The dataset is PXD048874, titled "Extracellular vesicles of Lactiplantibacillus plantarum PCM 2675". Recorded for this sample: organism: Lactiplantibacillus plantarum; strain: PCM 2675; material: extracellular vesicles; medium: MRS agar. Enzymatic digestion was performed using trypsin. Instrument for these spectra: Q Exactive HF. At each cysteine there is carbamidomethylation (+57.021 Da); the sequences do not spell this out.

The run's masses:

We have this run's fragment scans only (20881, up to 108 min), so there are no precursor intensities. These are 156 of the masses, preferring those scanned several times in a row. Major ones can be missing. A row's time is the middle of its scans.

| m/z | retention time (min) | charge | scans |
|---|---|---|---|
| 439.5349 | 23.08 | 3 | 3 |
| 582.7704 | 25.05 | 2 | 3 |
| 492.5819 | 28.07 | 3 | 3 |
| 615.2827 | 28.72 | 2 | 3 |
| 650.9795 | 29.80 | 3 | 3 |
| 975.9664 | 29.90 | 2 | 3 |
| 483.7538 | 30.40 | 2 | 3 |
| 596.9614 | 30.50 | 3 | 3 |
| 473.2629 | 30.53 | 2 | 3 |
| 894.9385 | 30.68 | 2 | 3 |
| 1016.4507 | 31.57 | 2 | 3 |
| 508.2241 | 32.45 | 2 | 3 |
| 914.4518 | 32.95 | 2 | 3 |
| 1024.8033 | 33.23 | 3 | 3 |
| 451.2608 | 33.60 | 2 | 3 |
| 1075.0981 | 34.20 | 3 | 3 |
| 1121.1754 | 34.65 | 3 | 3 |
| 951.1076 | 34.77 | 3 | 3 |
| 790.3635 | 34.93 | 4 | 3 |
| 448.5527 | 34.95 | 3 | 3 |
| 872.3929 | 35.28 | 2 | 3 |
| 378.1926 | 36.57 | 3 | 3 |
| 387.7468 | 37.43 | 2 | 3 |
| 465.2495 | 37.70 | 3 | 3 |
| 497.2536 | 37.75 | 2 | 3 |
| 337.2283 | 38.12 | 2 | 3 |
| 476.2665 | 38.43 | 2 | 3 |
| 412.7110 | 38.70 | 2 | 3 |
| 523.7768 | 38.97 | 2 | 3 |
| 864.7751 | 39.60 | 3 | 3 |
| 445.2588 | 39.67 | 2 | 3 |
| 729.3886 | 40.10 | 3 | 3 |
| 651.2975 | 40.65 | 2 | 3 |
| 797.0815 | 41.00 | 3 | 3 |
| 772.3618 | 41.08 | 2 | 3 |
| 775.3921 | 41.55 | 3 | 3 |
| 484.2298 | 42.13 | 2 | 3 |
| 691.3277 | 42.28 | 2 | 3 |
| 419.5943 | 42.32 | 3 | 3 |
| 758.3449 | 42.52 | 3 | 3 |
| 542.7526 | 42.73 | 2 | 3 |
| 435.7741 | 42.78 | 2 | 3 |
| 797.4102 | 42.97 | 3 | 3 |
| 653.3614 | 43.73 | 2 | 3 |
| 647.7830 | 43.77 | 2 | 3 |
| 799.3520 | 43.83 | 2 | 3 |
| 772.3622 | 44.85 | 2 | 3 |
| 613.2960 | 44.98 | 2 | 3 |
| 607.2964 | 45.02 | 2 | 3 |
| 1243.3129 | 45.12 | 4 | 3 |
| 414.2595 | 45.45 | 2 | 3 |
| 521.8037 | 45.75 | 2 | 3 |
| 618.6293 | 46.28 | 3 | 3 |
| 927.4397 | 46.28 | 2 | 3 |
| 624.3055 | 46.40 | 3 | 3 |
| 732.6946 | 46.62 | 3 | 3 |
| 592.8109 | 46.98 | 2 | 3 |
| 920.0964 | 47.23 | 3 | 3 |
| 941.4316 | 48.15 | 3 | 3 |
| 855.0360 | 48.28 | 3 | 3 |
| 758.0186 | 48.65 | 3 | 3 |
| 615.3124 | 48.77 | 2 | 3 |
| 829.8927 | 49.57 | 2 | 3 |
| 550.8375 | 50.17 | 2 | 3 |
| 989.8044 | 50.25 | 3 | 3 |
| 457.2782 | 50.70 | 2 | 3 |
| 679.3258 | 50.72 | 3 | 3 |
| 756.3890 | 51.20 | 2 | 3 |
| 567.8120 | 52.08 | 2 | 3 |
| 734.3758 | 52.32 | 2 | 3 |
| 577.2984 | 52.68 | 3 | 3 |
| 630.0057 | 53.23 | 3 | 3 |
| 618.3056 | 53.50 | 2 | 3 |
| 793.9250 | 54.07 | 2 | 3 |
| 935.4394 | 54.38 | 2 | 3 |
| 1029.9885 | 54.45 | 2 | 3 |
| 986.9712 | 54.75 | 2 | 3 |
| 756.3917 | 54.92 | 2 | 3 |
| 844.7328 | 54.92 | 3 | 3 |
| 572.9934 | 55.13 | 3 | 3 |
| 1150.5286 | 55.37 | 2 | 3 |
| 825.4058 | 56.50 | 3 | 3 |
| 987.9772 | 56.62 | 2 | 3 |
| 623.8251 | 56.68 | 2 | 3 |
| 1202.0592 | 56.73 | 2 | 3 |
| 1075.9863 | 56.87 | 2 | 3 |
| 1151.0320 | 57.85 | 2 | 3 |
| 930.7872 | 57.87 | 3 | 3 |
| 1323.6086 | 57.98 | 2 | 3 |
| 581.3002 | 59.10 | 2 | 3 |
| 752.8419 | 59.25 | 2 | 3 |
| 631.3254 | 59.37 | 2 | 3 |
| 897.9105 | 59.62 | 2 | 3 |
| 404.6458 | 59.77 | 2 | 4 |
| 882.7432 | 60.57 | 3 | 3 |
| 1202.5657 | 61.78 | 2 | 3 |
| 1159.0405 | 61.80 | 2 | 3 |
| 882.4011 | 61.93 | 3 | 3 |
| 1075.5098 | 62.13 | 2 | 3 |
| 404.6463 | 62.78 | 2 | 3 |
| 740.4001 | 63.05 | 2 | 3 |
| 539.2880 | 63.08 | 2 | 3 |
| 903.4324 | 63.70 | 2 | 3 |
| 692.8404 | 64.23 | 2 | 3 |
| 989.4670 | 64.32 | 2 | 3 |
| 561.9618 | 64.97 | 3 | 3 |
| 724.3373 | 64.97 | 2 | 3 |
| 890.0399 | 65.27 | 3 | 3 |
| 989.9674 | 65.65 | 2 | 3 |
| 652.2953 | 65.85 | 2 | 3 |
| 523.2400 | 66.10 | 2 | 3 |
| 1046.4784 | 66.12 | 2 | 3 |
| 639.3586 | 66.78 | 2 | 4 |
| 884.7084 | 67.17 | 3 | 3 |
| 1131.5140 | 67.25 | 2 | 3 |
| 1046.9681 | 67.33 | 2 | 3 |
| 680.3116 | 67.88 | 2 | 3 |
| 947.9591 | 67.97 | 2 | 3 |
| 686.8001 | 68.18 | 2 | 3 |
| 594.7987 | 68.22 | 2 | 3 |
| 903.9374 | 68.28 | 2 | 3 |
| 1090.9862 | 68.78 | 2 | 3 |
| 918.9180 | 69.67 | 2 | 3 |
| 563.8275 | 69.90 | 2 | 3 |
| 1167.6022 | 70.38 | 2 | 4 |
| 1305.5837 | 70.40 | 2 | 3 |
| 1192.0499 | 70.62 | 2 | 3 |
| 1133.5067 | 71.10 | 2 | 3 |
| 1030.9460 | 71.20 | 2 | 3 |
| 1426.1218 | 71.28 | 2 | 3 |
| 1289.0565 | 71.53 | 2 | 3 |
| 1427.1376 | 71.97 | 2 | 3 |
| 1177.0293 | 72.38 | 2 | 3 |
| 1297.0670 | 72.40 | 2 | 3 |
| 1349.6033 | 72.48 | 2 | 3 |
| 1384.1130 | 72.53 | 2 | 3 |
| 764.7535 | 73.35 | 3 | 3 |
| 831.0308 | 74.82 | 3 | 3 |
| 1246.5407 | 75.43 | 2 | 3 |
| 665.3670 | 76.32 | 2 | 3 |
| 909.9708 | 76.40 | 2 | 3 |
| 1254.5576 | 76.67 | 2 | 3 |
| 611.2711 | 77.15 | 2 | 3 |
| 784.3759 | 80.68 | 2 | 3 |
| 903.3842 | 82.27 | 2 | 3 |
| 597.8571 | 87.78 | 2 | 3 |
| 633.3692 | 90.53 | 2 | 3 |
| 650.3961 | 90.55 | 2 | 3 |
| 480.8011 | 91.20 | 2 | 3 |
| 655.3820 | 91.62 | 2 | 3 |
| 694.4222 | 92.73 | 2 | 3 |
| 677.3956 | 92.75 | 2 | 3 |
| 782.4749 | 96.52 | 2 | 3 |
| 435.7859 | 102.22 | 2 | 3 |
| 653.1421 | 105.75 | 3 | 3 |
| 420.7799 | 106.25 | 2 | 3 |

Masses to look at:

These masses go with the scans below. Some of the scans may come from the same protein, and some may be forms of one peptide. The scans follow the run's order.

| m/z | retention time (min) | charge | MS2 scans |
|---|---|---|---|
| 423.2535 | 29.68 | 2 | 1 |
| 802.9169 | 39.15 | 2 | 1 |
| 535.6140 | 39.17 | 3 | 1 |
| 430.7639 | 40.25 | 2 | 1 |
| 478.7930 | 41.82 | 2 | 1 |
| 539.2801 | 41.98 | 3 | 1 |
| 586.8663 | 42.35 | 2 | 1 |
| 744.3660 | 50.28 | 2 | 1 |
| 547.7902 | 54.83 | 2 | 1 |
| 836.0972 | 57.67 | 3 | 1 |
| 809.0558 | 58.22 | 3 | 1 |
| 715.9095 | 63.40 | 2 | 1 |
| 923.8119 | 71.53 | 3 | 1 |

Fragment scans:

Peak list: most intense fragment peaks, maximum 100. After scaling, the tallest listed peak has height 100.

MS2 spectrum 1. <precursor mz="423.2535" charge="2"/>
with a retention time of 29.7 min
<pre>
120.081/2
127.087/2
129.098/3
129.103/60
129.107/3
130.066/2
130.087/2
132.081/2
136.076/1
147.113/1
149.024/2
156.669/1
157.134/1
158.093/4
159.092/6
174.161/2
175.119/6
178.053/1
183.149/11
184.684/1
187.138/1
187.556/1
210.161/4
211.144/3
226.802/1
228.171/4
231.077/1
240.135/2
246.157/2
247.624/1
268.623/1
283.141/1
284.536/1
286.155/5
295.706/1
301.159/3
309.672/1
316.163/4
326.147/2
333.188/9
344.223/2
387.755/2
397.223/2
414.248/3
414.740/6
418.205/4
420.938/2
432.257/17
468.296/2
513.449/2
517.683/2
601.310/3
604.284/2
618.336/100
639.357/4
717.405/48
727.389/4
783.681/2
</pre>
Call: KVWVSAR
Confidence: high
Source protein: Large ribosomal subunit protein bL28 (rpmB, Q88WK6, Lactiplantibacillus plantarum)
Peak labels: 175.119 y1 | 246.157 y2 | 333.188 y3 | 432.257 y4 | 618.336 y5 | 309.672 y5^2 | 717.405 y6 | 228.171 b2 | 414.248 b3 | 158.093 y1-NH3 | 316.163 y3-NH3 | 601.310 y5-NH3 | 301.159 y5-NH3^2 | 210.161 b2-H2O | 211.144 b2-NH3 | 397.223 b3-NH3 | 414.740 p-NH3^2 | 286.155 int VW | 159.092 imm(W)

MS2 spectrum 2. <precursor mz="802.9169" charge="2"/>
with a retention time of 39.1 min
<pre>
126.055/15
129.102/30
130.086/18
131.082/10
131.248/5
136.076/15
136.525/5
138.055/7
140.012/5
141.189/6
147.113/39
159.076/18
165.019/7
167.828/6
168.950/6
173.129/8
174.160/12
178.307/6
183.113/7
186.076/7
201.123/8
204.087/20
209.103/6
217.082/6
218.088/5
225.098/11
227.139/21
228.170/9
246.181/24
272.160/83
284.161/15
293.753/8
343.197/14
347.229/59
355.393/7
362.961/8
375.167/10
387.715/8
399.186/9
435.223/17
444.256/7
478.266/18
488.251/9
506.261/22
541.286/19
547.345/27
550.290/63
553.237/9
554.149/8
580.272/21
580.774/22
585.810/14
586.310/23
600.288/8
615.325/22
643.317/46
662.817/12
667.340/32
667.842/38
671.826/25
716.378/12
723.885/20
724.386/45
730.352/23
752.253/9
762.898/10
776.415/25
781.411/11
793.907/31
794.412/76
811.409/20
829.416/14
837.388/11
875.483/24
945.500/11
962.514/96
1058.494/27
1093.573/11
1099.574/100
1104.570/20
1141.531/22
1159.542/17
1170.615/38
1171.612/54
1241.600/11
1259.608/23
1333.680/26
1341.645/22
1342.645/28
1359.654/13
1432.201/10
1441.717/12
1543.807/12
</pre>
Call: SALYAHSVNDTVTVK
Confidence: high
Source protein: Peptidase Do (degP, A0A0G9GNN1, Lactiplantibacillus plantarum)
Peak labels: 147.113 y1 | 246.181 y2 | 347.229 y3 | 547.345 y5 | 776.415 y7 | 875.483 y8 | 962.514 y9 | 1099.574 y10 | 550.290 y10^2 | 1170.615 y11 | 585.810 y11^2 | 1333.680 y12 | 667.340 y12^2 | 723.885 y13^2 | 159.076 b2 | 272.160 b3 | 435.223 b4 | 506.261 b5 | 643.317 b6 | 730.352 b7 | 829.416 b8 | 1058.494 b10 | 1159.542 b11 | 580.272 b11^2 | 1359.654 b13 | 129.102 y1-H2O | 130.086 y1-NH3 | 228.170 y2-H2O | 541.286 y10-H2O^2 | 488.251 b5-H2O | 811.409 b8-H2O | 1141.531 b11-H2O | 1341.645 b13-H2O | 131.082 a2 | 478.266 a5 | 615.325 a6 | 793.907 p-H2O^2 | 173.129 int TV-CO | 183.113 int TV-H2O | 201.123 int TV | 209.103 int AH | 217.082 int DT | 225.098 int HS | 136.076 imm(Y) | 580.774 b11^2 M+1 | 667.842 y12^2 M+1 | 1171.612 y11 M+1 | 1342.645 b13-H2O M+1

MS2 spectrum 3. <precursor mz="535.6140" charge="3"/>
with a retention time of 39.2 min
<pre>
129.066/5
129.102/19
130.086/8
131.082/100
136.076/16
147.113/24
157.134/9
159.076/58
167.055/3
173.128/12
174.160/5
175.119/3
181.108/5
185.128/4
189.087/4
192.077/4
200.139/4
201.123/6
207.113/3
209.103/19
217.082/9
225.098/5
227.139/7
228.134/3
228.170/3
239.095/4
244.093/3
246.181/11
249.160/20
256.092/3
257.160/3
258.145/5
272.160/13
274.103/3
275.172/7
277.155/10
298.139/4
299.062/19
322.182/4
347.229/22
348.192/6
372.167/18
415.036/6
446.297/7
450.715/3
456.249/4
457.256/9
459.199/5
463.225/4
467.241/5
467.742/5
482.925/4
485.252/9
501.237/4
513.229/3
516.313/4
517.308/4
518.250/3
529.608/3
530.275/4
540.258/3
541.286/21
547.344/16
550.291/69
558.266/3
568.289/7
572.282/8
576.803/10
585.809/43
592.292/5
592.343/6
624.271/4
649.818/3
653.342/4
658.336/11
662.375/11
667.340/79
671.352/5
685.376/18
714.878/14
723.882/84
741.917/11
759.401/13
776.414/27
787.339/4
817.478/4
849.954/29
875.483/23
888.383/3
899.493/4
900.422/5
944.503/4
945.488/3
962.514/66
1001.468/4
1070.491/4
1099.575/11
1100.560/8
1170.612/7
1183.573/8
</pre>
The same neutral mass as scan 2, at another charge and at about the same time. Shared peaks include scan 2's y8, y9, y10, y10^2, y11, y11^2, y12^2 and y13^2.
Call: SALYAHSVNDTVTVK
Confidence: high
Source protein: Peptidase Do (degP, A0A0G9GNN1, Lactiplantibacillus plantarum)
Peak labels: 147.113 y1 | 246.181 y2 | 347.229 y3 | 446.297 y4 | 547.344 y5 | 662.375 y6 | 776.414 y7 | 875.483 y8 | 962.514 y9 | 1099.575 y10 | 550.291 y10^2 | 1170.612 y11 | 585.809 y11^2 | 667.340 y12^2 | 723.882 y13^2 | 482.925 y13^3 | 759.401 y14^2 | 159.076 b2 | 272.160 b3 | 129.102 y1-H2O | 130.086 y1-NH3 | 228.170 y2-H2O | 944.503 y9-H2O | 945.488 y9-NH3 | 541.286 y10-H2O^2 | 576.803 y11-H2O^2 | 658.336 y12-H2O^2 | 714.878 y13-H2O^2 | 463.225 b9-H2O^2 | 131.082 a2 | 529.608 p-H2O^3 | 157.134 int AL-CO | 173.128 int TV-CO | 181.108 int AH-CO | 185.128 int AL | 189.087 int DT-CO | 201.123 int TV | 209.103 int AH | 217.082 int DT | 225.098 int HS | 249.160 int LY-CO | 277.155 int LY | 348.192 int ALY | 372.167 int YAH | 459.199 int YAHS | 485.252 int LYAH | 136.076 imm(Y)

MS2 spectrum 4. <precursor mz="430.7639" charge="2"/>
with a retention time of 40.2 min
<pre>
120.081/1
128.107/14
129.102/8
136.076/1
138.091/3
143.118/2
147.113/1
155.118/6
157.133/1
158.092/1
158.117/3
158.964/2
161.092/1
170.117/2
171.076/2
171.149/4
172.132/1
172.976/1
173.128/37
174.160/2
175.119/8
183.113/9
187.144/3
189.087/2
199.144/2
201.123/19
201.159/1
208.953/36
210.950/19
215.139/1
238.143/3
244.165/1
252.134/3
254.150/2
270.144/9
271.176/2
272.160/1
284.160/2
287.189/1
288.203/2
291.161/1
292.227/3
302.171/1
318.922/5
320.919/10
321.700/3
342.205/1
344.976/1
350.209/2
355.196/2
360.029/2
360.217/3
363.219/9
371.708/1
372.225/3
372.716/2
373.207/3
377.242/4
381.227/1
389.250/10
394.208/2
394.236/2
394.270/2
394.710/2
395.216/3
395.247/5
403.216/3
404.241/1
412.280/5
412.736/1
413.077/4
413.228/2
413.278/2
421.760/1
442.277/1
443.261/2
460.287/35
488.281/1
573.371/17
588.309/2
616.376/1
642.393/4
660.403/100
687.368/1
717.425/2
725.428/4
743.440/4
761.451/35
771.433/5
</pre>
Call: VTSLATLR
Confidence: high
Source protein: Peptidase Do (degP, A0A0G9GNN1, Lactiplantibacillus plantarum)
Peak labels: 175.119 y1 | 288.203 y2 | 389.250 y3 | 460.287 y4 | 573.371 y5 | 287.189 y5^2 | 660.403 y6 | 761.451 y7 | 381.227 y7^2 | 201.123 b2 | 158.092 y1-NH3 | 271.176 y2-NH3 | 372.225 y3-NH3 | 442.277 y4-H2O | 443.261 y4-NH3 | 642.393 y6-H2O | 321.700 y6-H2O^2 | 743.440 y7-H2O | 372.716 y7-NH3^2 | 183.113 b2-H2O | 270.144 b3-H2O | 173.128 a2 | 421.760 p-H2O^2 | 161.092 int TS-CO | 171.076 int TS-H2O | 187.144 int TL-CO | 189.087 int TS | 215.139 int TL | 254.150 int SLA-H2O | 272.160 int SLA | 284.160 int TSL-H2O | 302.171 int TSL | 373.207 int TSLA

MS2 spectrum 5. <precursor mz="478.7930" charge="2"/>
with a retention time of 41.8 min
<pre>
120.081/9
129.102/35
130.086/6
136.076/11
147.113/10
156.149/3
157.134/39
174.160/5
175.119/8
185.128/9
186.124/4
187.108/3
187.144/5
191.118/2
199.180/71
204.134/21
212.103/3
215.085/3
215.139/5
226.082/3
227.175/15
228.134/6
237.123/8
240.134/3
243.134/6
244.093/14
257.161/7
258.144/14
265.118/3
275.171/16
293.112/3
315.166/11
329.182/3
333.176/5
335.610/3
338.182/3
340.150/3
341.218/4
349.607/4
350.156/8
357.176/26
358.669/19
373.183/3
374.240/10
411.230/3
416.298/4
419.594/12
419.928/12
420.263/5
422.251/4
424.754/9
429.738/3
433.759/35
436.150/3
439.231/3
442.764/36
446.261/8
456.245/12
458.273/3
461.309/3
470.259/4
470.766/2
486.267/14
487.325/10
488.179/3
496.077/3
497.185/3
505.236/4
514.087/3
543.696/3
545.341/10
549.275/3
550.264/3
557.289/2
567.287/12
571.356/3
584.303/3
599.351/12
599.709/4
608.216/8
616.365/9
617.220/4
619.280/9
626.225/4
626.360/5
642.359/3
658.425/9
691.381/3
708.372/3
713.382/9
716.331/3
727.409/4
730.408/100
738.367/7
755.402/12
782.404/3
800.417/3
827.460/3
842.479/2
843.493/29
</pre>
Call: IINELVQK
Confidence: high
Source protein: Peptidase Do (degP, A0A0G9GNN1, Lactiplantibacillus plantarum)
Peak labels: 147.113 y1 | 275.171 y2 | 374.240 y3 | 487.325 y4 | 616.365 y5 | 730.408 y6 | 843.493 y7 | 422.251 y7^2 | 227.175 b2 | 341.218 b3 | 470.259 b4 | 129.102 y1-H2O | 130.086 y1-NH3 | 257.161 y2-H2O | 258.144 y2-NH3 | 713.382 y6-NH3 | 199.180 a2 | 357.176 int INE | 456.245 int NELV

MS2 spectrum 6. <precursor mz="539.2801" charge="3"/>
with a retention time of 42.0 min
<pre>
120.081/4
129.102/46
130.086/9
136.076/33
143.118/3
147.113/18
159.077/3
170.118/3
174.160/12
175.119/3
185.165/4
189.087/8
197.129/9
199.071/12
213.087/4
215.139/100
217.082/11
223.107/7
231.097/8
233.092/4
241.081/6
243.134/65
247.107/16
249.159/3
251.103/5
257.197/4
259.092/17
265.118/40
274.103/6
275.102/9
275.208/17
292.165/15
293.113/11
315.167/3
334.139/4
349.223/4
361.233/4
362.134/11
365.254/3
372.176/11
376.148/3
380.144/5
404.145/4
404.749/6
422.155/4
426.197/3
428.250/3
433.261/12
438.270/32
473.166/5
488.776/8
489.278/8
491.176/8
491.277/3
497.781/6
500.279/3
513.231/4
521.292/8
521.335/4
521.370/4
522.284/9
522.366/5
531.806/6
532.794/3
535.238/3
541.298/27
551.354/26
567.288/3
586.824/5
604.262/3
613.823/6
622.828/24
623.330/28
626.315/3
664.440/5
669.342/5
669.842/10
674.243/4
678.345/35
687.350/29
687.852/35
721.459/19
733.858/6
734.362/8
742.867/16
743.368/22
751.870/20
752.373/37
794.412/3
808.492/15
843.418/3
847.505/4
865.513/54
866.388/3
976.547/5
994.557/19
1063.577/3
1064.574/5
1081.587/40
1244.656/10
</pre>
Call: LEEYSEGSGLIYKK
Confidence: high
Source protein: Peptidase Do (degP, A0A0G9GNN1, Lactiplantibacillus plantarum)
Peak labels: 147.113 y1 | 275.208 y2 | 438.270 y3 | 551.354 y4 | 664.440 y5 | 721.459 y6 | 361.233 y6^2 | 808.492 y7 | 404.749 y7^2 | 865.513 y8 | 433.261 y8^2 | 994.557 y9 | 497.781 y9^2 | 1081.587 y10 | 541.298 y10^2 | 1244.656 y11 | 622.828 y11^2 | 687.350 y12^2 | 751.870 y13^2 | 243.134 b2 | 372.176 b3 | 535.238 b4 | 129.102 y1-H2O | 130.086 y1-NH3 | 257.197 y2-H2O | 847.505 y8-H2O | 976.547 y9-H2O | 488.776 y9-H2O^2 | 1063.577 y10-H2O | 613.823 y11-H2O^2 | 678.345 y12-H2O^2 | 742.867 y13-H2O^2 | 604.262 b5-H2O | 215.139 a2 | 189.087 int SE-CO | 199.071 int SE-H2O | 217.082 int SE | 223.107 int YS-CO | 231.097 int EE-CO | 233.092 int YS-H2O | 241.081 int EE-H2O | 251.103 int YS | 259.092 int EE | 265.118 int EY-CO | 274.103 int SEG | 275.102 int EY-H2O | 292.165 int YK | 293.113 int EY | 315.167 int GSGL | 362.134 int EYS-H2O | 380.144 int EYS | 404.145 int EEY-H2O | 422.155 int EEY | 136.076 imm(Y) | 489.278 y9-H2O^2 M+1 | 623.330 y11^2 M+1 | 687.852 y12^2 M+1 | 743.368 y13-H2O^2 M+1

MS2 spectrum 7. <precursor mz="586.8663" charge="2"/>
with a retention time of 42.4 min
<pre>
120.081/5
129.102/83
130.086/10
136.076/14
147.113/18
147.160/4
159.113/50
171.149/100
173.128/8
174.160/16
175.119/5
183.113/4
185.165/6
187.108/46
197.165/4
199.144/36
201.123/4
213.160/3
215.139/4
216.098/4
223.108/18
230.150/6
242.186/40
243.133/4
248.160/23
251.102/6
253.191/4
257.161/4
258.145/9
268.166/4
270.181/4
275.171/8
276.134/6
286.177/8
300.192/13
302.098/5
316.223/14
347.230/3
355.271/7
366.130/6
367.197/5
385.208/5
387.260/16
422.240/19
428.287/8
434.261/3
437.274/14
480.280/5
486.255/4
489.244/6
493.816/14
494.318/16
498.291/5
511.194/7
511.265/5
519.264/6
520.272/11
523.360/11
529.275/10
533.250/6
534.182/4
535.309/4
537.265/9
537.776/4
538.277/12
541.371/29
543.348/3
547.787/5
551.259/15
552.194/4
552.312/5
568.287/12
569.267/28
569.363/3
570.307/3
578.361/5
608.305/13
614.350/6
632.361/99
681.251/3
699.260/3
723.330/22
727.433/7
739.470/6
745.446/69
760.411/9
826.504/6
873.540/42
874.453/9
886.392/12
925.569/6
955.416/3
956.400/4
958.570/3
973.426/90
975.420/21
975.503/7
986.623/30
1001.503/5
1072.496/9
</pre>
Call: SVLKLPTSVTK
Confidence: high
Source protein: Peptidase Do (degP, A0A0G9GNN1, Lactiplantibacillus plantarum)
Peak labels: 147.113 y1 | 248.160 y2 | 347.230 y3 | 434.261 y4 | 535.309 y5 | 632.361 y6 | 745.446 y7 | 873.540 y8 | 437.274 y8^2 | 986.623 y9 | 493.816 y9^2 | 543.348 y10^2 | 187.108 b2 | 300.192 b3 | 428.287 b4 | 541.371 b5 | 739.470 b7 | 826.504 b8 | 925.569 b9 | 129.102 y1-H2O | 130.086 y1-NH3 | 230.150 y2-H2O | 614.350 y6-H2O | 727.433 y7-H2O | 523.360 b5-H2O | 159.113 a2 | 355.271 int LKL | 385.208 int PTSV | 486.255 int PTSVT | 494.318 y9^2 M+1

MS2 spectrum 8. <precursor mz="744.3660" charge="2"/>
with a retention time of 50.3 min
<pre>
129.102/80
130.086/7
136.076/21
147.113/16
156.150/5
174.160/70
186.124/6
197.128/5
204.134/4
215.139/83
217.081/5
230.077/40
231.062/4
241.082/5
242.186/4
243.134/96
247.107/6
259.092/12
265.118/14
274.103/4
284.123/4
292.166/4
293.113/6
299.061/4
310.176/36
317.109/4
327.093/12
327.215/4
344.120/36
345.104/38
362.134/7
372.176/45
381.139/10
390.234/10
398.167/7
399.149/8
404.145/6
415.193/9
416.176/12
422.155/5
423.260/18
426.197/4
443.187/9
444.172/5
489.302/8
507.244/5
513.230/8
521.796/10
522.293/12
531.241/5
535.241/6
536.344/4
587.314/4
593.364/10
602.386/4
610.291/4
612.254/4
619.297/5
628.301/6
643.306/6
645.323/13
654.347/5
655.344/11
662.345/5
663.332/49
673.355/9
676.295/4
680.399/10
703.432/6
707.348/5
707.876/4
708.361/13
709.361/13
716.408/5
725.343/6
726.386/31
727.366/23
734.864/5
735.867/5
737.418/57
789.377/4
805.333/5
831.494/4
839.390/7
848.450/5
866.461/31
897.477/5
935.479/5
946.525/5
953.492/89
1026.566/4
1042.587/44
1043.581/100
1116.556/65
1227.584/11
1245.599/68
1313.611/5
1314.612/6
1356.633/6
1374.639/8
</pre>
Against scan 6, this peptide measures about 128.10 Da lighter. The peaks in common include scan 6's b2, b3, b4 and y1. Moved by the same mass: scan 6's y3 to 310.176 (y2 here), y4 to 423.260 (y3 here), y5 to 536.344 (y4 here), y6 to 593.364 (y5 here), y7 to 680.399 (y6 here).
Call: LEEYSEGSGLIYK
Confidence: high
Source protein: Peptidase Do (degP, A0A0G9GNN1, Lactiplantibacillus plantarum)
Peak labels: 147.113 y1 | 310.176 y2 | 423.260 y3 | 536.344 y4 | 593.364 y5 | 680.399 y6 | 737.418 y7 | 866.461 y8 | 953.492 y9 | 1116.556 y10 | 1245.599 y11 | 1374.639 y12 | 243.134 b2 | 372.176 b3 | 535.241 b4 | 129.102 y1-H2O | 130.086 y1-NH3 | 292.166 y2-H2O | 848.450 y8-H2O | 935.479 y9-H2O | 1227.584 y11-H2O | 1356.633 y12-H2O | 215.139 a2 | 507.244 a4 | 217.081 int SE | 241.082 int EE-H2O | 259.092 int EE | 265.118 int EY-CO | 274.103 int SEG | 293.113 int EY | 404.145 int EEY-H2O | 422.155 int EEY | 136.076 imm(Y)

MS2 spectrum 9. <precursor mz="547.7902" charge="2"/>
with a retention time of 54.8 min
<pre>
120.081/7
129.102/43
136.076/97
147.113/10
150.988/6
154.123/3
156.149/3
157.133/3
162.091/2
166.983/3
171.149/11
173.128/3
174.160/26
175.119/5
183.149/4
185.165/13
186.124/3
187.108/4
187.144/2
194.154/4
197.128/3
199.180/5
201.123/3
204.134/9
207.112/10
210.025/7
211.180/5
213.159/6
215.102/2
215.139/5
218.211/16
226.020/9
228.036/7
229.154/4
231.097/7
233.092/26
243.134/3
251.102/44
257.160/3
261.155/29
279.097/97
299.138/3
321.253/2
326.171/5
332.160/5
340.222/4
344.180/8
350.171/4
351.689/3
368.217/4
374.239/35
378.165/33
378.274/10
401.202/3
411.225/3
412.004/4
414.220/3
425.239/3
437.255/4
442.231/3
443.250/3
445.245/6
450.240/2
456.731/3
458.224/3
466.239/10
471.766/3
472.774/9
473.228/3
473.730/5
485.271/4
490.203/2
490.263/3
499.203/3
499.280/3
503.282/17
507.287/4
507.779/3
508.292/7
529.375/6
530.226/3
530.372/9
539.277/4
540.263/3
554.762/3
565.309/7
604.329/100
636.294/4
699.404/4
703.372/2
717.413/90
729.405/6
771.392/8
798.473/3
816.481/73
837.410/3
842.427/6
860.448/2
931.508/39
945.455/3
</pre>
Call: YDVITELGGK
Confidence: high
Source protein: Peptidase Do (degP, A0A0G9GNN1, Lactiplantibacillus plantarum)
Peak labels: 147.113 y1 | 204.134 y2 | 261.155 y3 | 374.239 y4 | 503.282 y5 | 604.329 y6 | 717.413 y7 | 816.481 y8 | 931.508 y9 | 279.097 b2 | 378.165 b3 | 129.102 y1-H2O | 186.124 y2-H2O | 187.108 y2-NH3 | 485.271 y5-H2O | 699.404 y7-H2O | 798.473 y8-H2O | 251.102 a2 | 350.171 a3 | 539.277 p-NH3^2 | 185.165 int VI-CO | 187.144 int IT-CO | 197.128 int IT-H2O | 213.159 int VI | 215.102 int DV | 215.139 int IT | 231.097 int TE | 243.134 int EL | 326.171 int ITE-H2O | 344.180 int ITE | 401.202 int TELG | 443.250 int VITE | 136.076 imm(Y)

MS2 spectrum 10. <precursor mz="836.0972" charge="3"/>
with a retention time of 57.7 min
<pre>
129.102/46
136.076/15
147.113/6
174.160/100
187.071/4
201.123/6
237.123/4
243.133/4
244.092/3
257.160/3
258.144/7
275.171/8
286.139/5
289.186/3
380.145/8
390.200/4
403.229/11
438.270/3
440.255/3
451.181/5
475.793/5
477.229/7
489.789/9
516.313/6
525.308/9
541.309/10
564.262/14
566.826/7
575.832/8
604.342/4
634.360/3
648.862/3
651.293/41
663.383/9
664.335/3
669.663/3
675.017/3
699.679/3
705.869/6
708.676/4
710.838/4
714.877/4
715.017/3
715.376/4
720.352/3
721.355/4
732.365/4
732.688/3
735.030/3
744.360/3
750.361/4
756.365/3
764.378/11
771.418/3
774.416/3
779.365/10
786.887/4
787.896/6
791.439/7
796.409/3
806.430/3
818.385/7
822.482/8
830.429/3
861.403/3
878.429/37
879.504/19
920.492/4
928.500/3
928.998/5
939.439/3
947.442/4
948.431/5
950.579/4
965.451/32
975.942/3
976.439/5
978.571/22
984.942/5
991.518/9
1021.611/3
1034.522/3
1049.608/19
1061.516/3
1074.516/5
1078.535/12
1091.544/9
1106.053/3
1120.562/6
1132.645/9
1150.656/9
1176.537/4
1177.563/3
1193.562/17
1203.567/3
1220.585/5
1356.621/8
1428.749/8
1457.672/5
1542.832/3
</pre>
Call: GEVVRPALGVATYDLSNISSSDQK
Confidence: high
Source protein: Peptidase Do (degP, A0A0G9GNN1, Lactiplantibacillus plantarum)
Peak labels: 147.113 y1 | 275.171 y2 | 390.200 y3 | 477.229 y4 | 564.262 y5 | 651.293 y6 | 764.378 y7 | 965.451 y9 | 1078.535 y10 | 1193.562 y11 | 1356.621 y12 | 1457.672 y13 | 187.071 b2 | 286.139 b3 | 541.309 b5 | 822.482 b8 | 879.504 b9 | 440.255 b9^2 | 978.571 b10 | 489.789 b10^2 | 1049.608 b11 | 525.308 b11^2 | 1150.656 b12 | 575.832 b12^2 | 1428.749 b14 | 714.877 b14^2 | 771.418 b15^2 | 928.500 b18^2 | 129.102 y1-H2O | 257.160 y2-H2O | 947.442 y9-H2O | 948.431 y9-NH3 | 1061.516 y10-NH3 | 1176.537 y11-NH3 | 403.229 b8-NH3^2 | 1132.645 b12-H2O | 566.826 b12-H2O^2 | 705.869 b14-H2O^2 | 258.144 a3 | 950.579 a10 | 1021.611 a11 | 201.123 int LS | 244.092 int DQ | 380.145 int TYD | 438.270 int PALGV | 451.181 int ATYD | 136.076 imm(Y) | 715.376 b14^2 M+1 | 928.998 b18^2 M+1

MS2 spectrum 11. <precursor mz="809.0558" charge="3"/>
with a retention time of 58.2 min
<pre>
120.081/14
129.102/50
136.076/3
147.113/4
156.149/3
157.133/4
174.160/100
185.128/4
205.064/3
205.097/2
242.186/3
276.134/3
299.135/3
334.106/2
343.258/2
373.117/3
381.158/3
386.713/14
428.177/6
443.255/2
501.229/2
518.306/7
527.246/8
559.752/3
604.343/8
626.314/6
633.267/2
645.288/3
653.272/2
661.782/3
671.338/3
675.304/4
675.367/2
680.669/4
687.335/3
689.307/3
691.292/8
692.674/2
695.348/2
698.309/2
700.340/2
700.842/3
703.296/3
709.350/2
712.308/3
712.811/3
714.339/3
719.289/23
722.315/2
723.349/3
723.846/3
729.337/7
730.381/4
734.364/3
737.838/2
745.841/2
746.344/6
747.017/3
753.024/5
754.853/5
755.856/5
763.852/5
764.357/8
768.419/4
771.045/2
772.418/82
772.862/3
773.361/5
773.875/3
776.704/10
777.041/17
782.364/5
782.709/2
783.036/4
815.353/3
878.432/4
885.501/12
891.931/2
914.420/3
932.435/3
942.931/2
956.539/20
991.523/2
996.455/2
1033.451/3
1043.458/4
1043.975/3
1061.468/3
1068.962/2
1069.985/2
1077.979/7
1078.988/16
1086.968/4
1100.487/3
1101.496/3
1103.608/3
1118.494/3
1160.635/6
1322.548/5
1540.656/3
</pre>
Call: LASDNSGTSVEGM[Oxidation]GFAIPSNEVVK
Confidence: high
Source protein: Peptidase Do (degP, A0A0G9GNN1, Lactiplantibacillus plantarum)
Peak labels: 147.113 y1 | 675.367 y6 | 772.418 y7 | 386.713 y7^2 | 885.501 y8 | 443.255 y8^2 | 956.539 y9 | 1103.608 y10 | 1160.635 y11 | 185.128 b2 | 501.229 b5 | 645.288 b7 | 932.435 b10 | 1061.468 b11 | 1118.494 b12 | 1322.548 b14 | 1540.656 b16 | 129.102 y1-H2O | 815.353 b9-H2O | 914.420 b10-H2O | 1043.458 b11-H2O | 1100.487 b12-H2O | 157.133 a2 | 276.134 int GFA | 299.135 int PSN | 334.106 int EGM[Oxidation] | 428.177 int PSNE | 527.246 int PSNEV | 626.314 int PSNEVV | 120.081 imm(F) | 1101.496 b12-H2O M+1

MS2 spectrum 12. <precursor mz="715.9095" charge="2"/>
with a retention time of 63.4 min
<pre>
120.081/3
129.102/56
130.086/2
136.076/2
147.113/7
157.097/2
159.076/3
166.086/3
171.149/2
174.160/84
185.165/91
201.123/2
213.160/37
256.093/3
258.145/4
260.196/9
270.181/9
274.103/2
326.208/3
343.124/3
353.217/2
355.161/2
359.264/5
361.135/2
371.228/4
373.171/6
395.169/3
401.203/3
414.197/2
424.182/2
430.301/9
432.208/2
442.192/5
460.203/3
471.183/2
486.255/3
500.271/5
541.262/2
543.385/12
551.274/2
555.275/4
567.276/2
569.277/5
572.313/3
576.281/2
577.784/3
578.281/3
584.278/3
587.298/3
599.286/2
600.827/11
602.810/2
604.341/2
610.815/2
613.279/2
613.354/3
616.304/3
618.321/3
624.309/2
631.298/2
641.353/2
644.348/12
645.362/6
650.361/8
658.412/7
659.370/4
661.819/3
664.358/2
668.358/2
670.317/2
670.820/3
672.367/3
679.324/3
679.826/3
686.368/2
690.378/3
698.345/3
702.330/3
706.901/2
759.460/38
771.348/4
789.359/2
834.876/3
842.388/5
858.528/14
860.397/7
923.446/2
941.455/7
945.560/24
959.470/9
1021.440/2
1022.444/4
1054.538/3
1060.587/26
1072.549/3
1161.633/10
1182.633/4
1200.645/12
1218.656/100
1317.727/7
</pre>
Call: IVGTDSVTDLAVLK
Confidence: high
Source protein: Peptidase Do (degP, A0A0G9GNN1, Lactiplantibacillus plantarum)
Peak labels: 147.113 y1 | 260.196 y2 | 359.264 y3 | 430.301 y4 | 543.385 y5 | 658.412 y6 | 759.460 y7 | 858.528 y8 | 945.560 y9 | 1060.587 y10 | 1161.633 y11 | 1218.656 y12 | 1317.727 y13 | 659.370 y13^2 | 213.160 b2 | 270.181 b3 | 371.228 b4 | 486.255 b5 | 1072.549 b11 | 129.102 y1-H2O | 130.086 y1-NH3 | 572.313 y11-H2O^2 | 1200.645 y12-H2O | 600.827 y12-H2O^2 | 650.361 y13-H2O^2 | 353.217 b4-H2O | 555.275 b6-H2O | 1054.538 b11-H2O | 185.165 a2 | 706.901 p-H2O^2 | 157.097 int VG | 159.076 int GT | 201.123 int VT | 256.093 int GTD-H2O | 258.145 int VGT | 274.103 int GTD | 361.135 int GTDS | 373.171 int VGTD | 401.203 int TDLA

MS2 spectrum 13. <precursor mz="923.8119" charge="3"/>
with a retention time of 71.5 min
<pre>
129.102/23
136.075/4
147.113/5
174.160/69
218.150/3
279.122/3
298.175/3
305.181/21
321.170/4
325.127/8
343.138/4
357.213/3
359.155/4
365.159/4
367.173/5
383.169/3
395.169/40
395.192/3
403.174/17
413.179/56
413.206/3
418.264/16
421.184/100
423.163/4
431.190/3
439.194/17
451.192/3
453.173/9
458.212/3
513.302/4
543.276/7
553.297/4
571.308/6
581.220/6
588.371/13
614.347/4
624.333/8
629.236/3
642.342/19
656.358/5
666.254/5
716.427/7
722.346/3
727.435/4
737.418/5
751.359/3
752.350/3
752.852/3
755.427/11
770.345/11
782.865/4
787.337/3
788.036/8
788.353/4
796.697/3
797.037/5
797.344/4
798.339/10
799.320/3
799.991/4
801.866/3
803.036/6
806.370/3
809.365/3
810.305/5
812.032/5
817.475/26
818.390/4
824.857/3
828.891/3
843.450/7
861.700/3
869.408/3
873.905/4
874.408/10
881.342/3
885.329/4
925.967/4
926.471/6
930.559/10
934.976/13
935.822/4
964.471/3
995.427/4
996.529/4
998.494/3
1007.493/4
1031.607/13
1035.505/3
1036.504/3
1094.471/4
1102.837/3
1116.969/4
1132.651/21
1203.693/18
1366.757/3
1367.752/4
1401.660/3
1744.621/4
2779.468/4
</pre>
Call: VGETALAIGSPM[Oxidation]GSNYATTLTQGIISAK via the M+2 peak
Confidence: high
Source protein: Peptidase Do (degP, A0A0G9GNN1, Lactiplantibacillus plantarum)
Peak labels: 147.113 y1 | 218.150 y2 | 305.181 y3 | 418.264 y4 | 588.371 y6 | 716.427 y7 | 817.475 y8 | 930.559 y9 | 1031.607 y10 | 1132.651 y11 | 1203.693 y12 | 1366.757 y13 | 934.976 y18^2 | 571.308 b6 | 642.342 b7 | 755.427 b8 | 996.529 b11 | 1401.660 b15 | 925.967 y18-H2O^2 | 998.494 y20-NH3^2 | 553.297 b6-H2O | 624.333 b7-H2O | 737.418 b8-H2O | 129.102 a2 | 614.347 a7 | 727.435 a8 | 357.213 int TALA | 359.155 int GETA | 666.254 int PM[Oxidation]GSNY | 136.075 imm(Y) | 926.471 y18-H2O^2 M+1 | 1367.752 y13 M+1

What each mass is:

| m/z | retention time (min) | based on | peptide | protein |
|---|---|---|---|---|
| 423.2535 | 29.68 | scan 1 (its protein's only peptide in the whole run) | KVWVSAR | rpmB (rests on one peptide) |
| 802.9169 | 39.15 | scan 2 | SALYAHSVNDTVTVK | degP |
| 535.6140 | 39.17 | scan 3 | SALYAHSVNDTVTVK | degP |
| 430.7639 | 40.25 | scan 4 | VTSLATLR | degP |
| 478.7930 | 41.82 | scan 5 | IINELVQK | degP |
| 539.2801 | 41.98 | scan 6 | LEEYSEGSGLIYKK | degP |
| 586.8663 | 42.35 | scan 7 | SVLKLPTSVTK | degP |
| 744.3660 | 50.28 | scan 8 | LEEYSEGSGLIYK | degP |
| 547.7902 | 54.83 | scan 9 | YDVITELGGK | degP |
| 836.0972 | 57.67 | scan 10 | GEVVRPALGVATYDLSNISSSDQK | degP |
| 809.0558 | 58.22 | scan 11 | LASDNSGTSVEGM[Oxidation]GFAIPSNEVVK | degP |
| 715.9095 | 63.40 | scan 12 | IVGTDSVTDLAVLK | degP |
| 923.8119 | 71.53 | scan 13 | VGETALAIGSPM[Oxidation]GSNYATTLTQGIISAK via the M+2 peak | degP |

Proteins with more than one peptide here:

- Scans 2, 3, 4, 5, 6, 7, 8, 9, 10, 11, 12 and 13: 11 peptides of Peptidase Do (degP, A0A0G9GNN1, Lactiplantibacillus plantarum). These scans cover residues 117-130, 164-177, 197-224, 274-340, 361-370 and 372-394 of its 420 residues.